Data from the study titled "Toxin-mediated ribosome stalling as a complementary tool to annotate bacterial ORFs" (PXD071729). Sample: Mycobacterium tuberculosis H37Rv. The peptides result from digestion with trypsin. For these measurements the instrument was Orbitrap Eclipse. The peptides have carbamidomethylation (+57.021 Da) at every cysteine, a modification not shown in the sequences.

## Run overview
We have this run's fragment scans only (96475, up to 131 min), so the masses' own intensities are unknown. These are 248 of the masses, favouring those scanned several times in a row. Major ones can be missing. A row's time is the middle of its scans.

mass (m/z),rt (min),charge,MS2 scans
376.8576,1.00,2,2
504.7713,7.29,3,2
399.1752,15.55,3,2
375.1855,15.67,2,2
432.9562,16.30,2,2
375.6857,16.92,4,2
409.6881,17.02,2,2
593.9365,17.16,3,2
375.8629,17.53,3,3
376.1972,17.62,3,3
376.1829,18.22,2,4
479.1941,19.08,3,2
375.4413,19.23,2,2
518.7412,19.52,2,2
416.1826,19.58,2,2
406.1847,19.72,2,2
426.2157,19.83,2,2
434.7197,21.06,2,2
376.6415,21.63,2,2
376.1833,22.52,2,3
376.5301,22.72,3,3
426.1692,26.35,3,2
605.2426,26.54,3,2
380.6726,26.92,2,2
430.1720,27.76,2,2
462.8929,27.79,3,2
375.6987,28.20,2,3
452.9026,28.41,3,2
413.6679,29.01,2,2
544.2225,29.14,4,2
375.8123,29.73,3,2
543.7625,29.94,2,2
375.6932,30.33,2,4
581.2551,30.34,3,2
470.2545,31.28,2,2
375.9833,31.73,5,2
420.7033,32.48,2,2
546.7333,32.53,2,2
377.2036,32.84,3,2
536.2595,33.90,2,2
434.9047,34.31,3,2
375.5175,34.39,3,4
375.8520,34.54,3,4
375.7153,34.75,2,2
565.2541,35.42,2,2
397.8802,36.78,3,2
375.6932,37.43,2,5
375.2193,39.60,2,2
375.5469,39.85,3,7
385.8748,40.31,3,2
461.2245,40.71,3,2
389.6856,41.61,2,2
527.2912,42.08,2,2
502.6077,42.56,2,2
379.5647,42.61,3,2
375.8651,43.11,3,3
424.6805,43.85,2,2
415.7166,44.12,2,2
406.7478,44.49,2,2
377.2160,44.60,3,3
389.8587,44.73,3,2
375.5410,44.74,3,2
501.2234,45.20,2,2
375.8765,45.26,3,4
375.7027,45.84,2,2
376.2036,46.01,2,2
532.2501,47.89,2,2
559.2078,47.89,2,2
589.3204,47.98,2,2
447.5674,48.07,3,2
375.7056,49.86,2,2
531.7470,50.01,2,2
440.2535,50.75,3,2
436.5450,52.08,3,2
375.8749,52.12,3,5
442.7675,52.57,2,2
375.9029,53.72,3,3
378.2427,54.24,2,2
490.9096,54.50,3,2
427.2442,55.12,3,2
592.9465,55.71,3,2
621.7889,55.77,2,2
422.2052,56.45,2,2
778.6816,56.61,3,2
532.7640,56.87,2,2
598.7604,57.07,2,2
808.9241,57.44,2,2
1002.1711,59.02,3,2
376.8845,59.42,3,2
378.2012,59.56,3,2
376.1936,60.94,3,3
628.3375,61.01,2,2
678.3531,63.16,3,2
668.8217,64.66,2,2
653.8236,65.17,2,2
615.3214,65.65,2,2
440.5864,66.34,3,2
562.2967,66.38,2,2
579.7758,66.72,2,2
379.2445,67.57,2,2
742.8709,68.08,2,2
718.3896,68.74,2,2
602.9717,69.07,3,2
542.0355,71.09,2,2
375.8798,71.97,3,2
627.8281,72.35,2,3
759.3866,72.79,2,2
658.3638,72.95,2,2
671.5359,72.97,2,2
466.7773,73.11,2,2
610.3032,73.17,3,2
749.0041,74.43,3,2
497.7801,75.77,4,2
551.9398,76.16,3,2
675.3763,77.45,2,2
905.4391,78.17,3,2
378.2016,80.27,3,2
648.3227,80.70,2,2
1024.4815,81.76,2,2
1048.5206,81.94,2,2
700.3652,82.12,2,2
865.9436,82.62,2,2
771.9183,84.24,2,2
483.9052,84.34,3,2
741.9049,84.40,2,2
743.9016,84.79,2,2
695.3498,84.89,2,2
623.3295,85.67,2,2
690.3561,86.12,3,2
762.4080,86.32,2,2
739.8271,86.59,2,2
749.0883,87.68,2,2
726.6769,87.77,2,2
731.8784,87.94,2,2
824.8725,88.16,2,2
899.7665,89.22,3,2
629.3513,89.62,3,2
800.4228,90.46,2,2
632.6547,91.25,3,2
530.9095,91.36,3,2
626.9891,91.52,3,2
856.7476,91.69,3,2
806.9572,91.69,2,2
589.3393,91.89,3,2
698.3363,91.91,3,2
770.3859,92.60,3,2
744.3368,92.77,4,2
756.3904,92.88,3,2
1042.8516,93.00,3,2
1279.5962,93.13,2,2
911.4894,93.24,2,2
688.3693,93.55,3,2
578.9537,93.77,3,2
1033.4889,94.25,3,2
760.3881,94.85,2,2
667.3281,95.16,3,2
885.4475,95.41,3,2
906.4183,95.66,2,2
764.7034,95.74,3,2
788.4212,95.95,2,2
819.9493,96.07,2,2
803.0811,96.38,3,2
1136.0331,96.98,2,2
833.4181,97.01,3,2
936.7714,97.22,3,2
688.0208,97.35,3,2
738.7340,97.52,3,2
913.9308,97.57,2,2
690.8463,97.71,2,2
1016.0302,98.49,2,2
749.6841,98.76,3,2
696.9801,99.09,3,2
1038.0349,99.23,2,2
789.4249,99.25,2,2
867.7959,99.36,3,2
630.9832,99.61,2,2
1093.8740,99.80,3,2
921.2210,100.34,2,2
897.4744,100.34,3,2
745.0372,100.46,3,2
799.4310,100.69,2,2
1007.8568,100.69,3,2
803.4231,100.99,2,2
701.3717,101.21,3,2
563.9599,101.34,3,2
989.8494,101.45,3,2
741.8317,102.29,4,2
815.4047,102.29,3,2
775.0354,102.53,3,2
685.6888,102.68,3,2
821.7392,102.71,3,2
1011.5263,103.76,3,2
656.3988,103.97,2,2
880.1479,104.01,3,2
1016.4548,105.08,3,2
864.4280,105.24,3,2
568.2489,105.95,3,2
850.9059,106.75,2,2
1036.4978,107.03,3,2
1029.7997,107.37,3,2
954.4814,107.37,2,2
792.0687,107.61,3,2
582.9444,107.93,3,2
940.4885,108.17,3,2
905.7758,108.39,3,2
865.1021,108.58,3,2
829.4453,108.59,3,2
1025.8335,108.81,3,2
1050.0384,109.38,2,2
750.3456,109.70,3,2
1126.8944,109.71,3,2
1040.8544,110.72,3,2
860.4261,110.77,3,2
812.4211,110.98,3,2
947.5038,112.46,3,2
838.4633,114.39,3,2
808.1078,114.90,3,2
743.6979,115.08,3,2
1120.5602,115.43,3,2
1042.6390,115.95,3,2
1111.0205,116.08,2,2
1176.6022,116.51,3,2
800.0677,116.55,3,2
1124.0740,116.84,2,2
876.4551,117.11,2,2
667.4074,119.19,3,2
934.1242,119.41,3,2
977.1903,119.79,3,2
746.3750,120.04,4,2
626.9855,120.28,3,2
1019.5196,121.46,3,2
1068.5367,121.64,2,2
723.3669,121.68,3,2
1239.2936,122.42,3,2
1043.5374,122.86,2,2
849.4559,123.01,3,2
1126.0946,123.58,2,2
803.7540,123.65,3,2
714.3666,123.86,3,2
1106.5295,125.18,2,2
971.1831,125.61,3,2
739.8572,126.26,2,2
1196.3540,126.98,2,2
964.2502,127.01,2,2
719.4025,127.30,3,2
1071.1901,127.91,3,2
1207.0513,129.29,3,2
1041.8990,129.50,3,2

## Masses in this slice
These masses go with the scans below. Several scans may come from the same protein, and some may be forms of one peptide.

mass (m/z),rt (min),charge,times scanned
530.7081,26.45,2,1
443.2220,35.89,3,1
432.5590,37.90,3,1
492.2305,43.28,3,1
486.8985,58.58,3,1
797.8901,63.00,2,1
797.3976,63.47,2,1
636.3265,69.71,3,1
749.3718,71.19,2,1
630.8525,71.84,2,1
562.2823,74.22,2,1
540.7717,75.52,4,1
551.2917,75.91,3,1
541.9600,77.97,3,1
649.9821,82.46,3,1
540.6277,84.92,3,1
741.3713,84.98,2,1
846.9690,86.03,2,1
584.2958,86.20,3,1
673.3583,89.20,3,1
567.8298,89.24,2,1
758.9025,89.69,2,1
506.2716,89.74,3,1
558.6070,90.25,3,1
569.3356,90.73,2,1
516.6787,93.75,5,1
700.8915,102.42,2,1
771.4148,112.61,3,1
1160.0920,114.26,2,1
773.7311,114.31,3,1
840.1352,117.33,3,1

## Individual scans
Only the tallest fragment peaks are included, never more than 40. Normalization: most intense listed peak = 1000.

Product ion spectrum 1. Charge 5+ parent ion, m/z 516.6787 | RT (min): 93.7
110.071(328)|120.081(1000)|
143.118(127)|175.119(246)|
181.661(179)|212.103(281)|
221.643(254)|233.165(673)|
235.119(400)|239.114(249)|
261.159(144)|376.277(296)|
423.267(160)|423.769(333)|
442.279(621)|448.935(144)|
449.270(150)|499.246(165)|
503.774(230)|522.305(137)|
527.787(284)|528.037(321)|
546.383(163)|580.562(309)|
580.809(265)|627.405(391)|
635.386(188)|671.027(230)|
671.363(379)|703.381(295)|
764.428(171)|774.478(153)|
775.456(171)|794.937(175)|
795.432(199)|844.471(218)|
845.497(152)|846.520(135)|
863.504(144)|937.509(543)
Peak labels:
m/z 110.071: immonium H
m/z 120.081: immonium F
m/z 175.119: y1
m/z 212.103: int. PN
m/z 221.643: y4++
m/z 233.165: a2
m/z 235.119: int. PH
m/z 261.159: b2
m/z 442.279: y4
m/z 448.935: y12+++
m/z 449.270: y12+++ isotope
m/z 671.027: y17+++
m/z 671.363: y17+++ isotope
m/z 703.381: y18+++
m/z 764.428: y7
m/z 794.937: y14++
m/z 795.432: y14++ isotope
m/z 844.471: y15++
m/z 937.509: y16++
Plausible peptides:
#1 FLPNPHWVDELRPLTGQHPAVR, 0.90
From: Nucleotide-binding protein Rv1421 (Rv1421, P9WFQ3)

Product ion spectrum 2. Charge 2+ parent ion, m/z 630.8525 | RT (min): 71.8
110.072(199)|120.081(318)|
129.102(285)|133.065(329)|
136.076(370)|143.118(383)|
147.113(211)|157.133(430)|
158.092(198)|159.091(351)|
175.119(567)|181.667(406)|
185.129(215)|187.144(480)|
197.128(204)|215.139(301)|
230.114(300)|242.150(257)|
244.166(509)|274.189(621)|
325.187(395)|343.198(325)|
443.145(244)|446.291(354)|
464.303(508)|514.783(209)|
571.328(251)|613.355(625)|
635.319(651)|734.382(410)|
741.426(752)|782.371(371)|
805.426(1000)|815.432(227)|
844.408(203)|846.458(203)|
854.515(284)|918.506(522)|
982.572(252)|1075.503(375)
Peak labels:
m/z 158.092: y1-NH3
m/z 175.119: y1
m/z 187.144: a2
m/z 197.128: b2-H2O
m/z 215.139: b2
m/z 274.189: y2
m/z 325.187: b3-H2O
m/z 343.198: b3
m/z 514.783: y9-H2O++
m/z 635.319: y5
m/z 734.382: y6
m/z 741.426: y7-CH4SO
m/z 805.426: y7
m/z 854.515: y8-CH4SO
m/z 918.506: y8
m/z 982.572: y9-CH4SO
Plausible peptides:
#1 ITQLAVVM[+15.9949]DVR, 0.99
From: Nucleotide-binding protein Rv1421 (Rv1421, P9WFQ3)

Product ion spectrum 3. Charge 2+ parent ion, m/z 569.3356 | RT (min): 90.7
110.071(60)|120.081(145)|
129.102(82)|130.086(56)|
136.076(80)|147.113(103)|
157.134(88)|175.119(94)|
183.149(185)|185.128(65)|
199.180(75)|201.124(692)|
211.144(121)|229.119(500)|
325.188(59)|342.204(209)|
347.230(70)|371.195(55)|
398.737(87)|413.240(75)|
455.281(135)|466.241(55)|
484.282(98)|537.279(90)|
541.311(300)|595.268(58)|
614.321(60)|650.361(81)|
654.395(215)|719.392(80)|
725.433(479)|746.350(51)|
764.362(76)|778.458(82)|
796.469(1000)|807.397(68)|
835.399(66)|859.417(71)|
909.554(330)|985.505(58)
Peak labels:
m/z 110.071: immonium H
m/z 129.102: y1-H2O
m/z 130.086: y1-NH3
m/z 147.113: y1
m/z 157.134: int. IA-CO
m/z 185.128: int. IA
m/z 201.124: a2
m/z 229.119: b2
m/z 342.204: b3
m/z 347.230: y3
m/z 398.737: y8++
m/z 413.240: b4
m/z 455.281: y9++
m/z 484.282: b5
m/z 541.311: y5
m/z 725.433: y7
m/z 778.458: y8-H2O
m/z 796.469: y8
m/z 909.554: y9
Plausible peptides:
#1 DLIAALGHSLK, 0.99
From: Uncharacterized protein Rv1829 (Rv1829, P9WLR5)

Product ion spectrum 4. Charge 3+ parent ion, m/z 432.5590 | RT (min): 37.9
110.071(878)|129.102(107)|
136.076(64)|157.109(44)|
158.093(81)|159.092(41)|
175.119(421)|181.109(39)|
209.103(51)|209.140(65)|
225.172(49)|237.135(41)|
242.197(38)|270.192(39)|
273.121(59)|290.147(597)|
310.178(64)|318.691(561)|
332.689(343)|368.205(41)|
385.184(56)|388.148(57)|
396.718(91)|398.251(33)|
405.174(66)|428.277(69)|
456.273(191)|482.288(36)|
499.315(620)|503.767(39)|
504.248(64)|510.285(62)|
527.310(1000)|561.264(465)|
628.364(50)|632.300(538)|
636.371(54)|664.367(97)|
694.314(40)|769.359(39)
Peak labels:
m/z 110.071: immonium H
m/z 157.109: y1-H2O
m/z 158.093: y1-NH3
m/z 159.092: immonium W
m/z 175.119: y1
m/z 181.109: int. AH-CO
m/z 209.103: int. AH
m/z 242.197: a2
m/z 270.192: b2
m/z 273.121: y2-NH3
m/z 290.147: y2
m/z 332.689: b5++
m/z 368.205: b6++
m/z 385.184: y7++
m/z 388.148: y3-NH3
m/z 396.718: b7++
m/z 405.174: y3
m/z 428.277: a3
m/z 456.273: b3
m/z 499.315: a4
m/z 503.767: b9++
m/z 510.285: b4-NH3
m/z 527.310: b4
m/z 561.264: y5
m/z 632.300: y6
m/z 636.371: a5
m/z 664.367: b5
m/z 769.359: y7
Plausible peptides:
#1 RIWAHAGVDDR, 0.99
From: Probable O-methyltransferase Rv1703c (Rv1703c, L0TAD5)

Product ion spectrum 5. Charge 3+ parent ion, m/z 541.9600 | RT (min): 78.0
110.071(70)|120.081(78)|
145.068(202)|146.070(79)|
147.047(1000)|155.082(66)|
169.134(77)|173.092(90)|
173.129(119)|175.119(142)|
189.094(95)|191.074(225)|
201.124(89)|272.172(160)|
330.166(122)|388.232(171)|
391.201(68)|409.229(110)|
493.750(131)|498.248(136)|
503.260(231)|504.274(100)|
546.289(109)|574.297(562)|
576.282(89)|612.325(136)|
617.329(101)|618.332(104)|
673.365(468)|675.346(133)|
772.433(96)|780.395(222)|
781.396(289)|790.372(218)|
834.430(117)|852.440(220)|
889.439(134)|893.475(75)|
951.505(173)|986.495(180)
Peak labels:
m/z 110.071: immonium H
m/z 175.119: y1
m/z 388.232: y3
m/z 498.248: b4
m/z 503.260: y4
m/z 574.297: y5
m/z 673.365: y6
m/z 772.433: y7
m/z 834.430: b8-H2O
m/z 852.440: b8
m/z 951.505: b9
Plausible peptides:
#1 GW[+3.9949]LHPGSIVVADNVR, 0.85
From: Probable O-methyltransferase Rv1703c (Rv1703c, L0TAD5)

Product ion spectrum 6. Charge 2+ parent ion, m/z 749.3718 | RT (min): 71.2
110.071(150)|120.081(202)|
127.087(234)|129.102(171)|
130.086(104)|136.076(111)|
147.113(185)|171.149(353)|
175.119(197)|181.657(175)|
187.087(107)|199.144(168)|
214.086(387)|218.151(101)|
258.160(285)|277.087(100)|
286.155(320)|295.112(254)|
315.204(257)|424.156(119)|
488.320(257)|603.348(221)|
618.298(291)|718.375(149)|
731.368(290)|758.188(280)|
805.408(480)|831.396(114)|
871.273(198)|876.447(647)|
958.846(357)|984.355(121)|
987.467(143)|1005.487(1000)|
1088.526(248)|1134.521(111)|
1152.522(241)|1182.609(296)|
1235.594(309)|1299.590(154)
Peak labels:
m/z 120.081: immonium F
m/z 171.149: a2
m/z 175.119: y1
m/z 199.144: b2
m/z 277.087: int. M[+15.9949]E
m/z 295.112: int. FM[+15.9949]
m/z 424.156: int. FM[+15.9949]E
m/z 488.320: y4
m/z 603.348: y5
m/z 718.375: y6
m/z 805.408: y7
m/z 876.447: y8
m/z 987.467: y9-H2O
m/z 1005.487: y9
m/z 1088.526: y10-CH4SO
m/z 1134.521: y10-H2O
m/z 1152.522: y10
m/z 1235.594: y11-CH4SO
m/z 1299.590: y11
Plausible peptides:
#1 VVFM[+15.9949]EASDDTLVR, 0.90
From: Nucleotide-binding protein Rv1421 (Rv1421, P9WFQ3)

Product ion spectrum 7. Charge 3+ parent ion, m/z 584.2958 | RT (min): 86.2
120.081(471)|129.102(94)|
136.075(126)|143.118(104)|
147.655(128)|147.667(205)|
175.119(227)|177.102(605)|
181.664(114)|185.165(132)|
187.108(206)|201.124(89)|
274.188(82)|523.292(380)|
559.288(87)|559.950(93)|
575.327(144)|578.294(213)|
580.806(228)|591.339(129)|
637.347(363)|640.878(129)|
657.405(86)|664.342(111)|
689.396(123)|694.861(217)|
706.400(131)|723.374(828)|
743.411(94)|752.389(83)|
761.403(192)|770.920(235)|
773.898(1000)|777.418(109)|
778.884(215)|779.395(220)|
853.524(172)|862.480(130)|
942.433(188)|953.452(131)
Peak labels:
m/z 120.081: immonium F
m/z 175.119: y1
m/z 177.102: a2
m/z 187.108: int. SV
m/z 523.292: y9++
m/z 578.294: p-H2O+++
m/z 580.806: y10++
m/z 637.347: y11++
m/z 694.861: y12++
m/z 723.374: y13++
m/z 773.898: y14++
Plausible peptides:
#1 GFTGDLDSVRNELATR, 0.90
From: Nucleotide-binding protein Rv1421 (Rv1421, P9WFQ3)

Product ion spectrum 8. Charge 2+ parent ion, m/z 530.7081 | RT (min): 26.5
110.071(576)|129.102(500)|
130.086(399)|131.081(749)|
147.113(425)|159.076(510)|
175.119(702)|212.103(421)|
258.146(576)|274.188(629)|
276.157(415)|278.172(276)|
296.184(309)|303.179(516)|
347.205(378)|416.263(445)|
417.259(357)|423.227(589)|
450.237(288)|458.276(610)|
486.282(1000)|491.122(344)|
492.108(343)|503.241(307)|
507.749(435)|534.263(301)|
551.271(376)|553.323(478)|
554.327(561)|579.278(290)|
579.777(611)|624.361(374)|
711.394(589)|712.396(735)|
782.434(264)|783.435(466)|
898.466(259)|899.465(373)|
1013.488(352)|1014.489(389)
Peak labels: no assignments
Plausible peptides: no confident match

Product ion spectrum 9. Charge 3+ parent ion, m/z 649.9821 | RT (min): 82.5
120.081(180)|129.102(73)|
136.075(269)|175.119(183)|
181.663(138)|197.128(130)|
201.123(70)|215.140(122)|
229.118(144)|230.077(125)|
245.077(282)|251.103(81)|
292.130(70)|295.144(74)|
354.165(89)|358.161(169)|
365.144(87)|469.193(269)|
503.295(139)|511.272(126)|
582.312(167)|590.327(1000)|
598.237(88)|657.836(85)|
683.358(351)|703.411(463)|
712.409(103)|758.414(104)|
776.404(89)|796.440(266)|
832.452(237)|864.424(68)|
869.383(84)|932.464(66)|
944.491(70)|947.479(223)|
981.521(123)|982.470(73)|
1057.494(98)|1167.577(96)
Peak labels:
m/z 120.081: immonium F
m/z 136.075: immonium Y
m/z 175.119: y1
m/z 230.077: b3
m/z 511.272: y4
m/z 582.312: y5
m/z 657.836: y12++
m/z 683.358: y6
m/z 796.440: y7
m/z 981.521: y9
m/z 1167.577: y11
Plausible peptides:
#1 GGDYQLFDAGQLTAAQHR, 0.99
From: Probable conserved membrane protein (Rv3690, O69658)

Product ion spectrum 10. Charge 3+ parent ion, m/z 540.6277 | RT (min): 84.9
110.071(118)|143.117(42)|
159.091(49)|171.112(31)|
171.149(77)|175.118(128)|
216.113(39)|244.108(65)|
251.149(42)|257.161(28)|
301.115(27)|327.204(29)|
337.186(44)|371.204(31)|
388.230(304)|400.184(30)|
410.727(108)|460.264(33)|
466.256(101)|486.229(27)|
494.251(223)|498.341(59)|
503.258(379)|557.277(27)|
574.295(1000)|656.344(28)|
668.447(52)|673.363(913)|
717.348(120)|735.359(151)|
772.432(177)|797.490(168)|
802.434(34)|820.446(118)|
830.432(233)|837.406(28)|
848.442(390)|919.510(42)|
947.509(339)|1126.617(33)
Compared with scan 5, the neutral mass is about 4.00 Da lighter. Shared peaks include scan 5's y1, y3, y4, y5, y6 and y7. Moved by the same mass: scan 5's b4 to 494.251, b8 to 848.442, b9 to 947.509.
Peak labels:
m/z 110.071: immonium H
m/z 143.117: int. VA-CO
m/z 159.091: immonium W
m/z 171.112: int. VA
m/z 175.118: y1
m/z 216.113: a2
m/z 244.108: b2
m/z 251.149: int. LH
m/z 257.161: y2-NH3
m/z 301.115: int. ADN
m/z 337.186: y6++
m/z 371.204: y3-NH3
m/z 388.230: y3
m/z 400.184: int. VADN
m/z 466.256: a4
m/z 486.229: y4-NH3
m/z 494.251: b4
m/z 503.258: y4
m/z 574.295: y5
m/z 673.363: y6
m/z 717.348: b7-H2O
m/z 735.359: b7
m/z 772.432: y7
m/z 820.446: a8
m/z 830.432: b8-H2O
m/z 848.442: b8
m/z 919.510: a9
m/z 947.509: b9
m/z 1126.617: y11
Plausible peptides:
#1 GWLHPGSIVVADNVR, 0.99
From: Probable O-methyltransferase Rv1703c (Rv1703c, L0TAD5)

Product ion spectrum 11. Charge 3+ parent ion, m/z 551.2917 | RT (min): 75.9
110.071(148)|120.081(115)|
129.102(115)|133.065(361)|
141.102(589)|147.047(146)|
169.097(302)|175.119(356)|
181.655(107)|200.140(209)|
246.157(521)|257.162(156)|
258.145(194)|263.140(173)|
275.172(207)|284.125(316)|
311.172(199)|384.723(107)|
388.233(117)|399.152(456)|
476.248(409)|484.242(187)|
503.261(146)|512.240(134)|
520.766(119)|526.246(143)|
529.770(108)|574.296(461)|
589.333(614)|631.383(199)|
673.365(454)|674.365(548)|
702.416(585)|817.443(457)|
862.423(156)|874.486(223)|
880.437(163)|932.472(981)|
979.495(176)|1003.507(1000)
Against scan 10, this peptide measures about 31.99 Da heavier. Recurring here: that scan's y1, y3, y4, y5 and y6. Shifted by that mass: that scan's b4 to 526.246, b8 to 880.437, b9 to 979.495.
Peak labels:
m/z 110.071: immonium H
m/z 175.119: y1
m/z 257.162: y2-NH3
m/z 258.145: int. GSI
m/z 388.233: y3
m/z 503.261: y4
m/z 526.246: b4
m/z 574.296: y5
m/z 673.365: y6
m/z 862.423: b8-H2O
m/z 880.437: b8
m/z 979.495: b9
Plausible peptides:
#1 GW[+31.9898]LHPGSIVVADNVR, 0.85
From: Probable O-methyltransferase Rv1703c (Rv1703c, L0TAD5)

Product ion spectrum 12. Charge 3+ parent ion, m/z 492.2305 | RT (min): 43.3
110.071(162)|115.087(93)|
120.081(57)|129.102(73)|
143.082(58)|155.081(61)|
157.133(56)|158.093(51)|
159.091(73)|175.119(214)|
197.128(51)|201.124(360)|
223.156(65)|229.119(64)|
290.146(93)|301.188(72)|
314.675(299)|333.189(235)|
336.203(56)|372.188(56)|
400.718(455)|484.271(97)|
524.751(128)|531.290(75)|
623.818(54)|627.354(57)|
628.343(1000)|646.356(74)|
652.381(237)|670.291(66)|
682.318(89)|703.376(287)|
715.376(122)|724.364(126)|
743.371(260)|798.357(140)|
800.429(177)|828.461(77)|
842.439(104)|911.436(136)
Peak labels:
m/z 110.071: immonium H
m/z 129.102: y1-H2O
m/z 159.091: immonium W
m/z 627.354: y5
m/z 670.291: b6-CH4SO
m/z 724.364: y6-NH3
Plausible peptides:
#1 QQGM[+15.9949]SWNTIEHK, 0.60
From: Probable O-methyltransferase Rv1703c (Rv1703c, L0TAD5), if the peptide is right
Another precursor seems to contribute: AAVDPGEGLR (2+, m/z 492.76): b2 143.082, y1 175.119, y5 531.290, y6 628.343, y7 743.371, y8 842.439

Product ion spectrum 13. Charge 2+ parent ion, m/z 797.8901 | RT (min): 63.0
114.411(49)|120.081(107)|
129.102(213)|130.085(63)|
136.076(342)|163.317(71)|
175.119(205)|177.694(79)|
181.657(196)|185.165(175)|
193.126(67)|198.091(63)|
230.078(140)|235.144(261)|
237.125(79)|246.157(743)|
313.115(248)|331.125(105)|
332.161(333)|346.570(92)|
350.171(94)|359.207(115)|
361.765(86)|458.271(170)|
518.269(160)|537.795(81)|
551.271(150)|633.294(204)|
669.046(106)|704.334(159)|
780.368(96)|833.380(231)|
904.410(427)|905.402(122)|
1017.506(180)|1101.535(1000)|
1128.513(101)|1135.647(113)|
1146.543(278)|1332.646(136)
Peak labels:
m/z 136.076: immonium Y
m/z 175.119: y1
m/z 235.144: a2
m/z 246.157: y2
m/z 332.161: b3-H2O
m/z 350.171: b3
m/z 518.269: y5
m/z 633.294: y6
m/z 704.334: y7
m/z 833.380: y8
m/z 904.410: y9
m/z 1017.506: y10
m/z 1146.543: y11
m/z 1332.646: y13
Plausible peptides:
#1 VYSVELAEAN[+0.9840]ASNAR, 0.55
#2 VYSVELAEANASN[+0.9840]AR, 0.40
The peaks do not settle the modification site.
From: Probable O-methyltransferase Rv1703c (Rv1703c, L0TAD5)

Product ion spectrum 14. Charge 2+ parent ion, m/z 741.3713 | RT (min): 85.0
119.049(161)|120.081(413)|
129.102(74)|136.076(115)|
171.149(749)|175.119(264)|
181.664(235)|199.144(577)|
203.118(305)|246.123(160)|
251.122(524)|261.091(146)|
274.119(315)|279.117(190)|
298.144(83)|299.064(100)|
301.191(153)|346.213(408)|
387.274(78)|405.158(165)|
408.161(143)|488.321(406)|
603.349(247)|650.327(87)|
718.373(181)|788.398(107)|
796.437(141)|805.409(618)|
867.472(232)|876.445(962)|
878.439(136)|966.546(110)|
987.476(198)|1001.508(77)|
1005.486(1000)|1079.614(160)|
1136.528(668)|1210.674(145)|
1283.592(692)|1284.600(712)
Against scan 6, the neutral mass is about 16.00 Da lighter. The peaks in common include scan 6's b2, y1, y4, y5, y6, y7, y8 and y9. Shifted by that mass: scan 6's y10 to 1136.528, y11 to 1283.592.
Peak labels:
m/z 120.081: immonium F
m/z 171.149: a2
m/z 175.119: y1
m/z 199.144: b2
m/z 251.122: int. FM-CO
m/z 261.091: int. ME
m/z 279.117: int. FM
m/z 346.213: b3
m/z 387.274: y3
m/z 408.161: int. FME
m/z 488.321: y4
m/z 603.349: y5
m/z 718.373: y6
m/z 805.409: y7
m/z 876.445: y8
m/z 987.476: y9-H2O
m/z 1005.486: y9
m/z 1136.528: y10
m/z 1283.592: y11
m/z 1284.600: y11 isotope
Plausible peptides:
#1 VVFMEASDDTLVR, 0.99
From: Nucleotide-binding protein Rv1421 (Rv1421, P9WFQ3)

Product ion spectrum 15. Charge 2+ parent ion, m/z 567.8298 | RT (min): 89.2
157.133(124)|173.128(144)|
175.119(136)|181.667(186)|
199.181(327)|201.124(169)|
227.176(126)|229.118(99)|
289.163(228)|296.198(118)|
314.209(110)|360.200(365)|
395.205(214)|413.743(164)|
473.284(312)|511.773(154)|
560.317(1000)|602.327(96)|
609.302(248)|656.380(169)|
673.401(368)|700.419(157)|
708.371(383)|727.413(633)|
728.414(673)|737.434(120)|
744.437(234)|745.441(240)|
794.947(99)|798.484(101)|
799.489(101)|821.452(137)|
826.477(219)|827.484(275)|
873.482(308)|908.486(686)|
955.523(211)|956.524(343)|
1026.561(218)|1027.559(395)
Peak labels:
m/z 175.119: y1
m/z 199.181: a2
m/z 227.176: b2
m/z 296.198: b3-H2O
m/z 314.209: b3
m/z 395.205: y3
m/z 609.302: y5
m/z 708.371: y6
m/z 821.452: y7
m/z 908.486: y8
Plausible peptides:
#1 LLSLVVDGYR, 0.99
From: Nucleotide-binding protein Rv1421 (Rv1421, P9WFQ3)
Another precursor seems to contribute: VRDTLAAVEAISIAGGR (3+, m/z 566.99): y3 289.163, y4 360.200, y5 473.284, y6 560.317, y7 673.401, b7 727.413, y8 744.437, b8 826.477, y9 873.482, b9 955.523, b10 1026.561

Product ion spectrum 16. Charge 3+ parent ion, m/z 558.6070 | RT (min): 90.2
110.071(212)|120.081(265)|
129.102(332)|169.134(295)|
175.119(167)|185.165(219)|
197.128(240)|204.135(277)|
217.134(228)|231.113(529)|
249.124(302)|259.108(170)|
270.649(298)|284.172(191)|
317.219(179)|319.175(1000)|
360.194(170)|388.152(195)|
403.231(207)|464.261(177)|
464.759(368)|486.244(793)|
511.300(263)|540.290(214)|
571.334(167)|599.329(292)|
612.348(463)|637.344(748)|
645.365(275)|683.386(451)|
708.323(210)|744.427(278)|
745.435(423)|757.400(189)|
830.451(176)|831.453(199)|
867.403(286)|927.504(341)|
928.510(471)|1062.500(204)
Peak labels:
m/z 120.081: immonium F
m/z 129.102: y1-H2O
m/z 708.323: y6
Plausible peptides:
#1 FKEFLDSVSPDDFK, 0.60
From: Uncharacterized protein Rv1829 (Rv1829, P9WLR5), if the peptide is right
Another precursor seems to contribute: VPVYTIAPFATGGLHK (3+, m/z 557.65): b2 197.128, y2 284.172, y5 511.300, y6 612.348, y7 683.386, b7 744.427, y8 830.451, y9 927.504

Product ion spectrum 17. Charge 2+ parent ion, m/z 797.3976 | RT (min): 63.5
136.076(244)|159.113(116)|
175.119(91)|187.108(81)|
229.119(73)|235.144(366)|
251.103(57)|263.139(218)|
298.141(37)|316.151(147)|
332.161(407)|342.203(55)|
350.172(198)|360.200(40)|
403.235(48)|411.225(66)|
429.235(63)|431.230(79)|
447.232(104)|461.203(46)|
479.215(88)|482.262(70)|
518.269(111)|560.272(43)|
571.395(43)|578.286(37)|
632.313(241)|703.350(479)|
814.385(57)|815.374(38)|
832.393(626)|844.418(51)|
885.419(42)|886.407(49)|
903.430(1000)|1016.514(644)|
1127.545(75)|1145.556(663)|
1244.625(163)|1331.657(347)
Peak labels:
m/z 136.076: immonium Y
m/z 159.113: int. SV-CO
m/z 175.119: y1
m/z 187.108: int. SV
m/z 229.119: int. VE
m/z 235.144: a2
m/z 251.103: int. YS
m/z 263.139: b2
m/z 298.141: int. SVE-H2O
m/z 316.151: int. SVE
m/z 332.161: b3-H2O
m/z 342.203: int. VEL
m/z 350.172: b3
m/z 360.200: y3
m/z 429.235: int. SVEL
m/z 431.230: b4-H2O
m/z 447.232: y4
m/z 479.215: int. YSVE
m/z 518.269: y5
m/z 560.272: b5-H2O
m/z 578.286: b5
m/z 632.313: y6
m/z 703.350: y7
m/z 814.385: y8-H2O
m/z 815.374: y8-NH3
m/z 832.393: y8
m/z 885.419: y9-H2O
m/z 886.407: y9-NH3
m/z 903.430: y9
m/z 1016.514: y10
m/z 1127.545: y11-H2O
m/z 1145.556: y11
m/z 1244.625: y12
m/z 1331.657: y13
Plausible peptides:
#1 VYSVELAEANASNAR, 0.99
From: Probable O-methyltransferase Rv1703c (Rv1703c, L0TAD5)

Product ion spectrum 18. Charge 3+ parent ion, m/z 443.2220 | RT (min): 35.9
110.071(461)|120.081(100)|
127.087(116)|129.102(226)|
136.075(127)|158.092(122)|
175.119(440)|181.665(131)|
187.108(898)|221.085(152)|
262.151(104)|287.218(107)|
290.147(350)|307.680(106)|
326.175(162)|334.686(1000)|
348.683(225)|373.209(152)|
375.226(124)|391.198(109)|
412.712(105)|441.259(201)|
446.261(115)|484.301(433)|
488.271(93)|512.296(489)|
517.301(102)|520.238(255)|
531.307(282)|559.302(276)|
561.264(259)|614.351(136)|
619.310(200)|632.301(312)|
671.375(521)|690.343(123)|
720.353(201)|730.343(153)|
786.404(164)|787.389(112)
Relative to scan 4, this peptide measures about 31.99 Da heavier. Recurring here: scan 4's y1, y2, y5 and y6. Moved by the same mass, divided by the ion's charge: that scan's b4 to 559.302, b5++ to 348.683, b7++ to 412.712.
Peak labels:
m/z 110.071: immonium H
m/z 127.087: b2-NH3++
m/z 158.092: y1-NH3
m/z 175.119: y1
m/z 290.147: y2
m/z 348.683: b5++
m/z 412.712: b7++
m/z 531.307: a4
m/z 559.302: b4
m/z 561.264: y5
m/z 632.301: y6
Plausible peptides:
#1 RIW[+31.9898]AHAGVDDR, 0.85
From: Probable O-methyltransferase Rv1703c (Rv1703c, L0TAD5)

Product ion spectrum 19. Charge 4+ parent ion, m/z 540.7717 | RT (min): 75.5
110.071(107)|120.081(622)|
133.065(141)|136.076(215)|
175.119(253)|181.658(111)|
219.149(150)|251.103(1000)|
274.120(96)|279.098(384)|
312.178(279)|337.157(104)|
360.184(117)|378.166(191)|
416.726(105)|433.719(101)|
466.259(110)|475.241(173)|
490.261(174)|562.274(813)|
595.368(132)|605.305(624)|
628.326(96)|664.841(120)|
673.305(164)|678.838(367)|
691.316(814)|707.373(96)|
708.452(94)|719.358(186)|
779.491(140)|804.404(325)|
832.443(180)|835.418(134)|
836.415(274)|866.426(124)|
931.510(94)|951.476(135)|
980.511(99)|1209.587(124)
Peak labels:
m/z 110.071: immonium H
m/z 120.081: immonium F
m/z 136.076: immonium Y
m/z 175.119: y1
m/z 251.103: a2
m/z 279.098: b2
m/z 312.178: y2
m/z 337.157: y5-H2O++
m/z 378.166: b3
m/z 475.241: y3
m/z 562.274: y4
m/z 605.305: b11++
m/z 673.305: y5-H2O
m/z 678.838: b12++
m/z 691.316: y5
m/z 804.404: y6
m/z 835.418: y14++
m/z 951.476: y7
Plausible peptides:
#1 DYVLHRPGAAEFLESYHR, 0.99
From: Nucleotide-binding protein Rv1421 (Rv1421, P9WFQ3)

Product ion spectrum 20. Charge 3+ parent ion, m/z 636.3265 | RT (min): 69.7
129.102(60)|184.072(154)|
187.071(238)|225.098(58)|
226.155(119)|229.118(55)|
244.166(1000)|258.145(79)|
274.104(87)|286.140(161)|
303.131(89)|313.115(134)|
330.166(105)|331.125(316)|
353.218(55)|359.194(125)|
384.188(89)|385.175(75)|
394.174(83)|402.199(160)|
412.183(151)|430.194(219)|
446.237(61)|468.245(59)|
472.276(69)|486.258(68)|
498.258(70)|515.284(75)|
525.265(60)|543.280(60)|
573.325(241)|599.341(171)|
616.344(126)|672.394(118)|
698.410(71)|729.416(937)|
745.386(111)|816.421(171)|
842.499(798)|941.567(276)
Peak labels:
m/z 225.098: b2
m/z 446.237: y4
m/z 616.344: y6
m/z 745.386: y7
m/z 816.421: y8
Plausible peptides:
#1 SHPLQGEQTLAEGIAAER, 0.90
From: Nucleotide-binding protein Rv1421 (Rv1421, P9WFQ3)
Another precursor seems to contribute: GSGEVIGVTIDPK (2+, m/z 636.35): y2 244.166, b4 331.125, y3 359.194, b5 430.194, y4 472.276, b6 543.280, y5 573.325, y6 672.394, y7 729.416, y8 842.499, y9 941.567

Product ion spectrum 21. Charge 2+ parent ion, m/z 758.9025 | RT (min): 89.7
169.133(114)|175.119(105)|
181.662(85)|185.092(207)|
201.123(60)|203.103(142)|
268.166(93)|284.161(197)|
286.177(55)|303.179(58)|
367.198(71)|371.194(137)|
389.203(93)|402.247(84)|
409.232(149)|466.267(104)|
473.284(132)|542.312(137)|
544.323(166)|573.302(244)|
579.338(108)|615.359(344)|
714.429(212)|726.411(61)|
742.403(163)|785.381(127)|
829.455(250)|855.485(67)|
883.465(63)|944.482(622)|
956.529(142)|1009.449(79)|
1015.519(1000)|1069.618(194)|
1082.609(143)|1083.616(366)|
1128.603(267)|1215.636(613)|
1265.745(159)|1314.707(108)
Peak labels:
m/z 175.119: y1
m/z 185.092: b2-H2O
m/z 201.123: int. TV
m/z 203.103: b2
m/z 284.161: b3-H2O
m/z 303.179: y2
m/z 371.194: b4-H2O
m/z 389.203: b4
m/z 402.247: y3
m/z 473.284: y4
m/z 544.323: y5
m/z 615.359: y6
m/z 714.429: y7
m/z 829.455: y8
m/z 944.482: y9
m/z 1015.519: y10
m/z 1128.603: y11
m/z 1215.636: y12
m/z 1314.707: y13
Plausible peptides:
#1 TTVSLADDVAAAVQR, 0.99
From: Ribbon-helix-helix protein CopG domain-containing protein (Rv2132, O06243)
Another precursor seems to contribute: YTGAAQAAGAM[+15.9949]PVLTLYGIPHR (3+, m/z 758.73): y3 409.232, y5 579.338, y6 742.403, y7 855.485, y8 956.529, b11 1009.449, y9 1069.618, y11 1265.745

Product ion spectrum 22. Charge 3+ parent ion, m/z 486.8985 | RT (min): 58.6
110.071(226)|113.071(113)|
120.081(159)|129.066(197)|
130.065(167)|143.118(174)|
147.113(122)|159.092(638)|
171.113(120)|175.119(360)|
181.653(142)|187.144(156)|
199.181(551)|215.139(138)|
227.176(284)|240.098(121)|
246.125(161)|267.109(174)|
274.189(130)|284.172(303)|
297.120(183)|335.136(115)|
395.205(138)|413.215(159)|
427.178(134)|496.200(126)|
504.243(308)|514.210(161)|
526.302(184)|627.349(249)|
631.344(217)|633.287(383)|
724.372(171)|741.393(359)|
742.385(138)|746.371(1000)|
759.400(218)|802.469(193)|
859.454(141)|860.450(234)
Peak labels:
m/z 110.071: immonium H
m/z 147.113: y1
m/z 159.092: immonium W
m/z 240.098: b2-NH3
m/z 284.172: y2
m/z 297.120: b3-NH3
m/z 395.205: y3-H2O
m/z 413.215: y3
m/z 427.178: b4-H2O
m/z 514.210: b5-H2O
m/z 526.302: y4
m/z 627.349: y5
m/z 724.372: y6-NH3
m/z 741.393: y6
Plausible peptides:
#1 QQGMSWNTIEHK, 0.99
From: Probable O-methyltransferase Rv1703c (Rv1703c, L0TAD5)
Another precursor seems to contribute: LLLEAEER (2+, m/z 486.77): y1 175.119, b2 227.176, y4 504.243, y5 633.287, y6 746.371, y7 859.454

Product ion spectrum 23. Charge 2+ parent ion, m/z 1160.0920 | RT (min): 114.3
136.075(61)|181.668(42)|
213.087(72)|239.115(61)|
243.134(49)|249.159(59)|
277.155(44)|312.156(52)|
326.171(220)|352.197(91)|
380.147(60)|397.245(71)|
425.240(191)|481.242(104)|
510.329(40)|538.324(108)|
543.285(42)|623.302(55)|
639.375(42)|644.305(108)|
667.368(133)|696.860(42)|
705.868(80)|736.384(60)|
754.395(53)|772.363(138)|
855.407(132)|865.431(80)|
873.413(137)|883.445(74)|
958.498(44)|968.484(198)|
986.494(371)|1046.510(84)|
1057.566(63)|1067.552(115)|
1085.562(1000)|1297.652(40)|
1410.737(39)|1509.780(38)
Peak labels:
m/z 136.075: immonium Y
m/z 213.087: int. PD
m/z 239.115: b2
m/z 243.134: int. LE
m/z 249.159: int. YL-CO
m/z 277.155: int. YL
m/z 312.156: int. VPD
m/z 326.171: int. PDL
m/z 352.197: b3
m/z 380.147: int. SEY
m/z 425.240: int. LVPD
m/z 481.242: b4
m/z 538.324: int. PDLVL
m/z 644.305: b5
m/z 667.368: int. PDLVLE
m/z 696.860: b12-H2O++
m/z 705.868: b12++
m/z 772.363: b6
m/z 855.407: b7-H2O
m/z 873.413: b7
m/z 958.498: a8
m/z 968.484: b8-H2O
m/z 986.494: b8
m/z 1057.566: a9
m/z 1067.552: b9-H2O
m/z 1085.562: b9
m/z 1297.652: b11
m/z 1410.737: b12
Plausible peptides:
#1 THLEYQTLVPDLVLESEYLG, 0.99
From: Probable O-methyltransferase Rv1703c (Rv1703c, L0TAD5)

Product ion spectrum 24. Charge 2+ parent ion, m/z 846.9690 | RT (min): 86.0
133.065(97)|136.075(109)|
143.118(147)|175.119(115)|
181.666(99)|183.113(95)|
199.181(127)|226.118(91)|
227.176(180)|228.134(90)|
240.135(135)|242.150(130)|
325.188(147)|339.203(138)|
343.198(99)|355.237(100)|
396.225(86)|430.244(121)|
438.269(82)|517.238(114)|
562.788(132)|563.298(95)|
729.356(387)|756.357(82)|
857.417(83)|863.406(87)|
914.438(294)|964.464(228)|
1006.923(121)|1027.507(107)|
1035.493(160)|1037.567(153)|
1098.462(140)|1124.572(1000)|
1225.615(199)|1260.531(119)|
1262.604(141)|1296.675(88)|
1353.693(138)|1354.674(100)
Peak labels:
m/z 175.119: y1
m/z 199.181: a2
m/z 226.118: int. QP
m/z 227.176: b2
m/z 242.150: int. LGA
m/z 343.198: int. LGAT
m/z 355.237: int. LLGA
m/z 396.225: int. PLGQ
m/z 430.244: y4
m/z 562.788: y11++
m/z 729.356: y7
m/z 857.417: y8
m/z 914.438: y9
m/z 1027.507: y10
m/z 1124.572: y11
m/z 1225.615: y12
m/z 1296.675: y13
m/z 1353.693: y14
Plausible peptides:
#1 LLLGATPLGQPSDASPR, 0.99
From: Ribosomal RNA small subunit methyltransferase I (rsmI, P9WGW7)

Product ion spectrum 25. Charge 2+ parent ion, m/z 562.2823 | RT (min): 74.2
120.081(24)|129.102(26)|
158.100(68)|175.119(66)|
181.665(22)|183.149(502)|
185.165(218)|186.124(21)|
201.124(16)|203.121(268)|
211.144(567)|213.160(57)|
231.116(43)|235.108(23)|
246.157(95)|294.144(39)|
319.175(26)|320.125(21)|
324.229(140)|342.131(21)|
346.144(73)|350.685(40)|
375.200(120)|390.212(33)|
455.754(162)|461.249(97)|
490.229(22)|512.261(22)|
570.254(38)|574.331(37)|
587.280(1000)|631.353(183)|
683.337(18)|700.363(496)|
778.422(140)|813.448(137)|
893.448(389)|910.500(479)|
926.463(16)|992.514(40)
Peak labels:
m/z 120.081: immonium F
m/z 175.119: y1
m/z 203.121: a2
m/z 231.116: b2
m/z 319.175: y3
m/z 320.125: int. DFG
m/z 346.144: b3
m/z 390.212: y4
m/z 461.249: y5
m/z 574.331: y6
m/z 631.353: y7
m/z 778.422: y8
m/z 893.448: y9
m/z 992.514: y10
Plausible peptides:
#1 MVDFGLAAGSR, 0.99
From: Nucleotide-binding protein Rv1421 (Rv1421, P9WFQ3)
Another precursor seems to contribute: IVPIIPDEAR (2+, m/z 561.83): b2 213.160, y2 246.157, y3 375.200, y4 490.229, y5 587.280, y6 700.363, y7 813.448, y8 910.500

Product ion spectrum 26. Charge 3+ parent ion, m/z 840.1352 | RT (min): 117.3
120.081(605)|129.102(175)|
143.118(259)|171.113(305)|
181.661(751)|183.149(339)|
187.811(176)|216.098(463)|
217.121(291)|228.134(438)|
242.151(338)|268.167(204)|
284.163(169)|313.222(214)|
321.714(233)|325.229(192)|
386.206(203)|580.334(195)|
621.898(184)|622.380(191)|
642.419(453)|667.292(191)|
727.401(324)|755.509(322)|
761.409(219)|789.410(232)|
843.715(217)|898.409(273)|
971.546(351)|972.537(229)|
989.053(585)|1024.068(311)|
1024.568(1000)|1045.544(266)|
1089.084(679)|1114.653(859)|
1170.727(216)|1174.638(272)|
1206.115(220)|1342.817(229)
Peak labels: no assignments
Plausible peptides: unknown

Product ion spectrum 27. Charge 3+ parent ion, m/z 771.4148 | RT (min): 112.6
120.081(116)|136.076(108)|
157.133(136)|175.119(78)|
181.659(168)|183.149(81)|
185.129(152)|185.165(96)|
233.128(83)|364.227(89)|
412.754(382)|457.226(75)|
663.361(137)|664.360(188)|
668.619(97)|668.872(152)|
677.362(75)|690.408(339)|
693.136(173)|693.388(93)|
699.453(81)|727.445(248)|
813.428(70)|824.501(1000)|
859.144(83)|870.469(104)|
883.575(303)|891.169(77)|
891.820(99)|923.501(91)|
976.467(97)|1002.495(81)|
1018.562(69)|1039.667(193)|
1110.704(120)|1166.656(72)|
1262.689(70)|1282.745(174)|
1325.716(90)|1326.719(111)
Peak labels:
m/z 136.076: immonium Y
m/z 175.119: y1
m/z 185.165: a2
m/z 364.227: y6++
m/z 412.754: y7++
m/z 457.226: b4
m/z 668.872: y12++
m/z 727.445: y6
m/z 813.428: b7
m/z 824.501: y7
m/z 976.467: b8
m/z 1166.656: y10
Plausible peptides:
#1 VLEDLGWYVADNLPPQLITR, 0.90
From: Nucleotide-binding protein Rv1421 (Rv1421, P9WFQ3)
Another precursor seems to contribute: YPGDAGVLAALLLNR (2+, m/z 771.94): y6 699.453, y8 883.575, y10 1039.667, y11 1110.704, y13 1282.745

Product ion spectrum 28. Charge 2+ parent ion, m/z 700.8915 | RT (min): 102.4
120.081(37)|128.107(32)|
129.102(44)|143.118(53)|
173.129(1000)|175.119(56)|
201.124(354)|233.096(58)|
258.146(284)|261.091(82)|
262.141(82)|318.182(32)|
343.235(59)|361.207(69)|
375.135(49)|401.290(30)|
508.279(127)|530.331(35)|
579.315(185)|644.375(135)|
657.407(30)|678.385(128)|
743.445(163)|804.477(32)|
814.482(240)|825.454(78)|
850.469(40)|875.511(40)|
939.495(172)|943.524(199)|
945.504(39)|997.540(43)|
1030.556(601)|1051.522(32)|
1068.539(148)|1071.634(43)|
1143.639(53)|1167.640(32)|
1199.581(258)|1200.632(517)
Peak labels:
m/z 173.129: a2
m/z 175.119: y1
m/z 201.124: b2
m/z 258.146: b3
m/z 401.290: y3
m/z 530.331: y4
m/z 644.375: y5
m/z 743.445: y6
m/z 814.482: y7
m/z 943.524: y8
m/z 1030.556: y9
m/z 1143.639: y10
Plausible peptides:
#1 SIGLSEAVNELIR, 0.99
From: Ribbon-helix-helix protein CopG domain-containing protein (Rv2132, O06243)
Another precursor seems to contribute: TVMENFVAFVDK (2+, m/z 700.35): y2 262.141, y3 361.207, y4 508.279, y5 579.315, y6 678.385, y7 825.454, y8 939.495, y9 1068.539, y10 1199.581

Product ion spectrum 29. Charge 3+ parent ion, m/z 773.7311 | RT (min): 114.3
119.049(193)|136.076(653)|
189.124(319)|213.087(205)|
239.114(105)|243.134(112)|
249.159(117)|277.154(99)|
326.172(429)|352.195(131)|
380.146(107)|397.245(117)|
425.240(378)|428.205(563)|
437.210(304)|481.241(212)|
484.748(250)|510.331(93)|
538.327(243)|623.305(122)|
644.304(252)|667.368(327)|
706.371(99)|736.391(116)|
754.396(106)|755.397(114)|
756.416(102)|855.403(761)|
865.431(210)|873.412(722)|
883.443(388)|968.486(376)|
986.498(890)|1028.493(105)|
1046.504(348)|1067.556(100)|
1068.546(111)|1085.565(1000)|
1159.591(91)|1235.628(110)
The same neutral mass as scan 23, at another charge and at about the same time. Shared peaks include scan 23's b2, b3, b4, b5, b7, b8 and b9.
Peak labels:
m/z 136.076: immonium Y
m/z 189.124: y2
m/z 213.087: int. PD
m/z 239.114: b2
m/z 243.134: int. LE
m/z 249.159: int. YL-CO
m/z 277.154: int. YL
m/z 326.172: int. PDL
m/z 352.195: b3
m/z 380.146: int. SEY
m/z 425.240: int. LVPD
m/z 428.205: b7-H2O++
m/z 437.210: b7++
m/z 481.241: b4
m/z 484.748: b8-H2O++
m/z 538.327: int. PDLVL
m/z 644.304: b5
m/z 667.368: int. PDLVLE
m/z 755.397: b13++
m/z 855.403: b7-H2O
m/z 873.412: b7
m/z 968.486: b8-H2O
m/z 986.498: b8
m/z 1067.556: b9-H2O
m/z 1068.546: b9-NH3
m/z 1085.565: b9
Plausible peptides:
#1 THLEYQTLVPDLVLESEYLG, 0.90
From: Probable O-methyltransferase Rv1703c (Rv1703c, L0TAD5)

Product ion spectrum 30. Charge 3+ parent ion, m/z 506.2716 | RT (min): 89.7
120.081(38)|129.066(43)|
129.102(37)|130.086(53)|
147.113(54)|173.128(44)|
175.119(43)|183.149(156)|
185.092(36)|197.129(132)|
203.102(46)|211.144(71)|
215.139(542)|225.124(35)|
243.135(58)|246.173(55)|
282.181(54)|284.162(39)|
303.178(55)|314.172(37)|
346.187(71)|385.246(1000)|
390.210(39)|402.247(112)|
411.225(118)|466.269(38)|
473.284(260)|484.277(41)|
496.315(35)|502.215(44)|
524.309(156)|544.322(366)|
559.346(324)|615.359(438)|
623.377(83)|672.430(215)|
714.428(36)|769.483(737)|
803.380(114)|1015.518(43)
Same neutral mass as scan 21, in a different charge state and at about the same time. The peaks in common include that scan's y1, y2, y3, y4, y5, y6, y7 and y10.
Peak labels:
m/z 175.119: y1
m/z 185.092: b2-H2O
m/z 203.102: b2
m/z 284.162: b3-H2O
m/z 303.178: y2
m/z 402.247: y3
m/z 473.284: y4
m/z 484.277: b5-H2O
m/z 544.322: y5
m/z 615.359: y6
m/z 714.428: y7
m/z 803.380: b8
m/z 1015.518: y10
Plausible peptides:
#1 TTVSLADDVAAAVQR, 0.99
From: Ribbon-helix-helix protein CopG domain-containing protein (Rv2132, O06243)
Another precursor seems to contribute: EIPLAEIVK (2+, m/z 506.31): y1 147.113, b2 243.135, b5 524.309, y5 559.346, y6 672.430, y7 769.483

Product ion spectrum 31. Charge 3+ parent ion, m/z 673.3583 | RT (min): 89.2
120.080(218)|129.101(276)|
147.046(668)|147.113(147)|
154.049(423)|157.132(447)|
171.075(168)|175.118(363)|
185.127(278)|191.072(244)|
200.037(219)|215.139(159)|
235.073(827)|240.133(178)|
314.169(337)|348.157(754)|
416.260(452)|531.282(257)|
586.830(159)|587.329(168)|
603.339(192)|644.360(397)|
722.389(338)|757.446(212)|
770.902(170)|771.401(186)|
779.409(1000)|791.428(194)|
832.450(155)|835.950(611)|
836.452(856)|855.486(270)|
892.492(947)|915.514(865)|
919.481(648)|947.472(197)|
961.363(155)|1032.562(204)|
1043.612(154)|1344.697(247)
Peak labels:
m/z 171.075: b2-CH4SO
m/z 175.118: y1
m/z 215.139: int. TL
m/z 235.073: b2
m/z 314.169: y6-NH3++
m/z 348.157: b3
m/z 416.260: y4
m/z 531.282: y5
m/z 586.830: y11++
m/z 587.329: y11++ isotope
m/z 644.360: y6
m/z 722.389: y14++
m/z 757.446: y7
m/z 770.902: y15-NH3++
m/z 771.401: y15-NH3++ isotope
m/z 779.409: y15++
m/z 835.950: y16++
m/z 836.452: y16++ isotope
m/z 892.492: y17++
m/z 915.514: y9
m/z 1043.612: y10
m/z 1344.697: y13
Plausible peptides:
#1 SM[+15.9949]LINVGDEKGTLLDAAVR, 0.99
From: Probable O-methyltransferase Rv1703c (Rv1703c, L0TAD5)

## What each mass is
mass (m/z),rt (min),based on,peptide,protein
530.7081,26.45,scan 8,not assigned,-
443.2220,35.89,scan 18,RIW[+31.9898]AHAGVDDR,Rv1703c
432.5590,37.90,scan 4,RIWAHAGVDDR,Rv1703c
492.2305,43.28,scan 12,QQGM[+15.9949]SWNTIEHK (uncertain),"Rv1703c, if the peptide is right"
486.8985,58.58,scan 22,QQGMSWNTIEHK,Rv1703c
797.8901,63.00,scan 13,VYSVELAEAN[+0.9840]ASNAR (site uncertain),Rv1703c
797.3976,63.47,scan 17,VYSVELAEANASNAR,Rv1703c
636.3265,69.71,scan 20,SHPLQGEQTLAEGIAAER,Rv1421
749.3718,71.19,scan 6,VVFM[+15.9949]EASDDTLVR,Rv1421
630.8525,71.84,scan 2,ITQLAVVM[+15.9949]DVR,Rv1421
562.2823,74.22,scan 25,MVDFGLAAGSR,Rv1421
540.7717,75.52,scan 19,DYVLHRPGAAEFLESYHR,Rv1421
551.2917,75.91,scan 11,GW[+31.9898]LHPGSIVVADNVR,Rv1703c
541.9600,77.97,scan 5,GW[+3.9949]LHPGSIVVADNVR,Rv1703c
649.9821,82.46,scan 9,GGDYQLFDAGQLTAAQHR,Probable conserved membrane protein (O69658)
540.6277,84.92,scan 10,GWLHPGSIVVADNVR,Rv1703c
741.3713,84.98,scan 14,VVFMEASDDTLVR,Rv1421
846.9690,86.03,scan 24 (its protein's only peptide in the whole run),LLLGATPLGQPSDASPR,rsmI (rests on one peptide)
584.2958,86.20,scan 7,GFTGDLDSVRNELATR,Rv1421
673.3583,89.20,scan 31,SM[+15.9949]LINVGDEKGTLLDAAVR,Rv1703c
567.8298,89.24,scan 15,LLSLVVDGYR,Rv1421
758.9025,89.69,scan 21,TTVSLADDVAAAVQR,Ribbon-helix-helix protein CopG domain-containing protein (O06243)
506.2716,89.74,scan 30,TTVSLADDVAAAVQR,Ribbon-helix-helix protein CopG domain-containing protein (O06243)
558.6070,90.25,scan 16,FKEFLDSVSPDDFK (uncertain),"Rv1829, if the peptide is right"
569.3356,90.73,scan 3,DLIAALGHSLK,Rv1829
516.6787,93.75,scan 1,FLPNPHWVDELRPLTGQHPAVR,Rv1421
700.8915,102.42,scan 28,SIGLSEAVNELIR,Ribbon-helix-helix protein CopG domain-containing protein (O06243)
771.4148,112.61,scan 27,VLEDLGWYVADNLPPQLITR,Rv1421
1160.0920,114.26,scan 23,THLEYQTLVPDLVLESEYLG,Rv1703c
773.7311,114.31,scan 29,THLEYQTLVPDLVLESEYLG,Rv1703c
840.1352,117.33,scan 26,not assigned,-

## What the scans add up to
- Scans 1, 2, 6, 7, 14, 15, 19, 20, 25 and 27: 9 peptides of Nucleotide-binding protein Rv1421 (Rv1421, P9WFQ3). These scans cover residues 36-77, 80-95, 101-113, 121-138 and 203-252 of its 301 residues.
- Scans 4, 5, 10, 11, 13, 17, 18, 22, 23, 29 and 31: 6 peptides of Probable O-methyltransferase Rv1703c (Rv1703c, L0TAD5). These scans cover residues 50-68, 98-123, 174-188 and 202-233 of its 233 residues. Scan 12 may belong here too.
- Scans 21, 28 and 30: 2 peptides of Ribbon-helix-helix protein CopG domain-containing protein (Rv2132, O06243). These scans cover residues 3-17 and 23-35 of its 76 residues.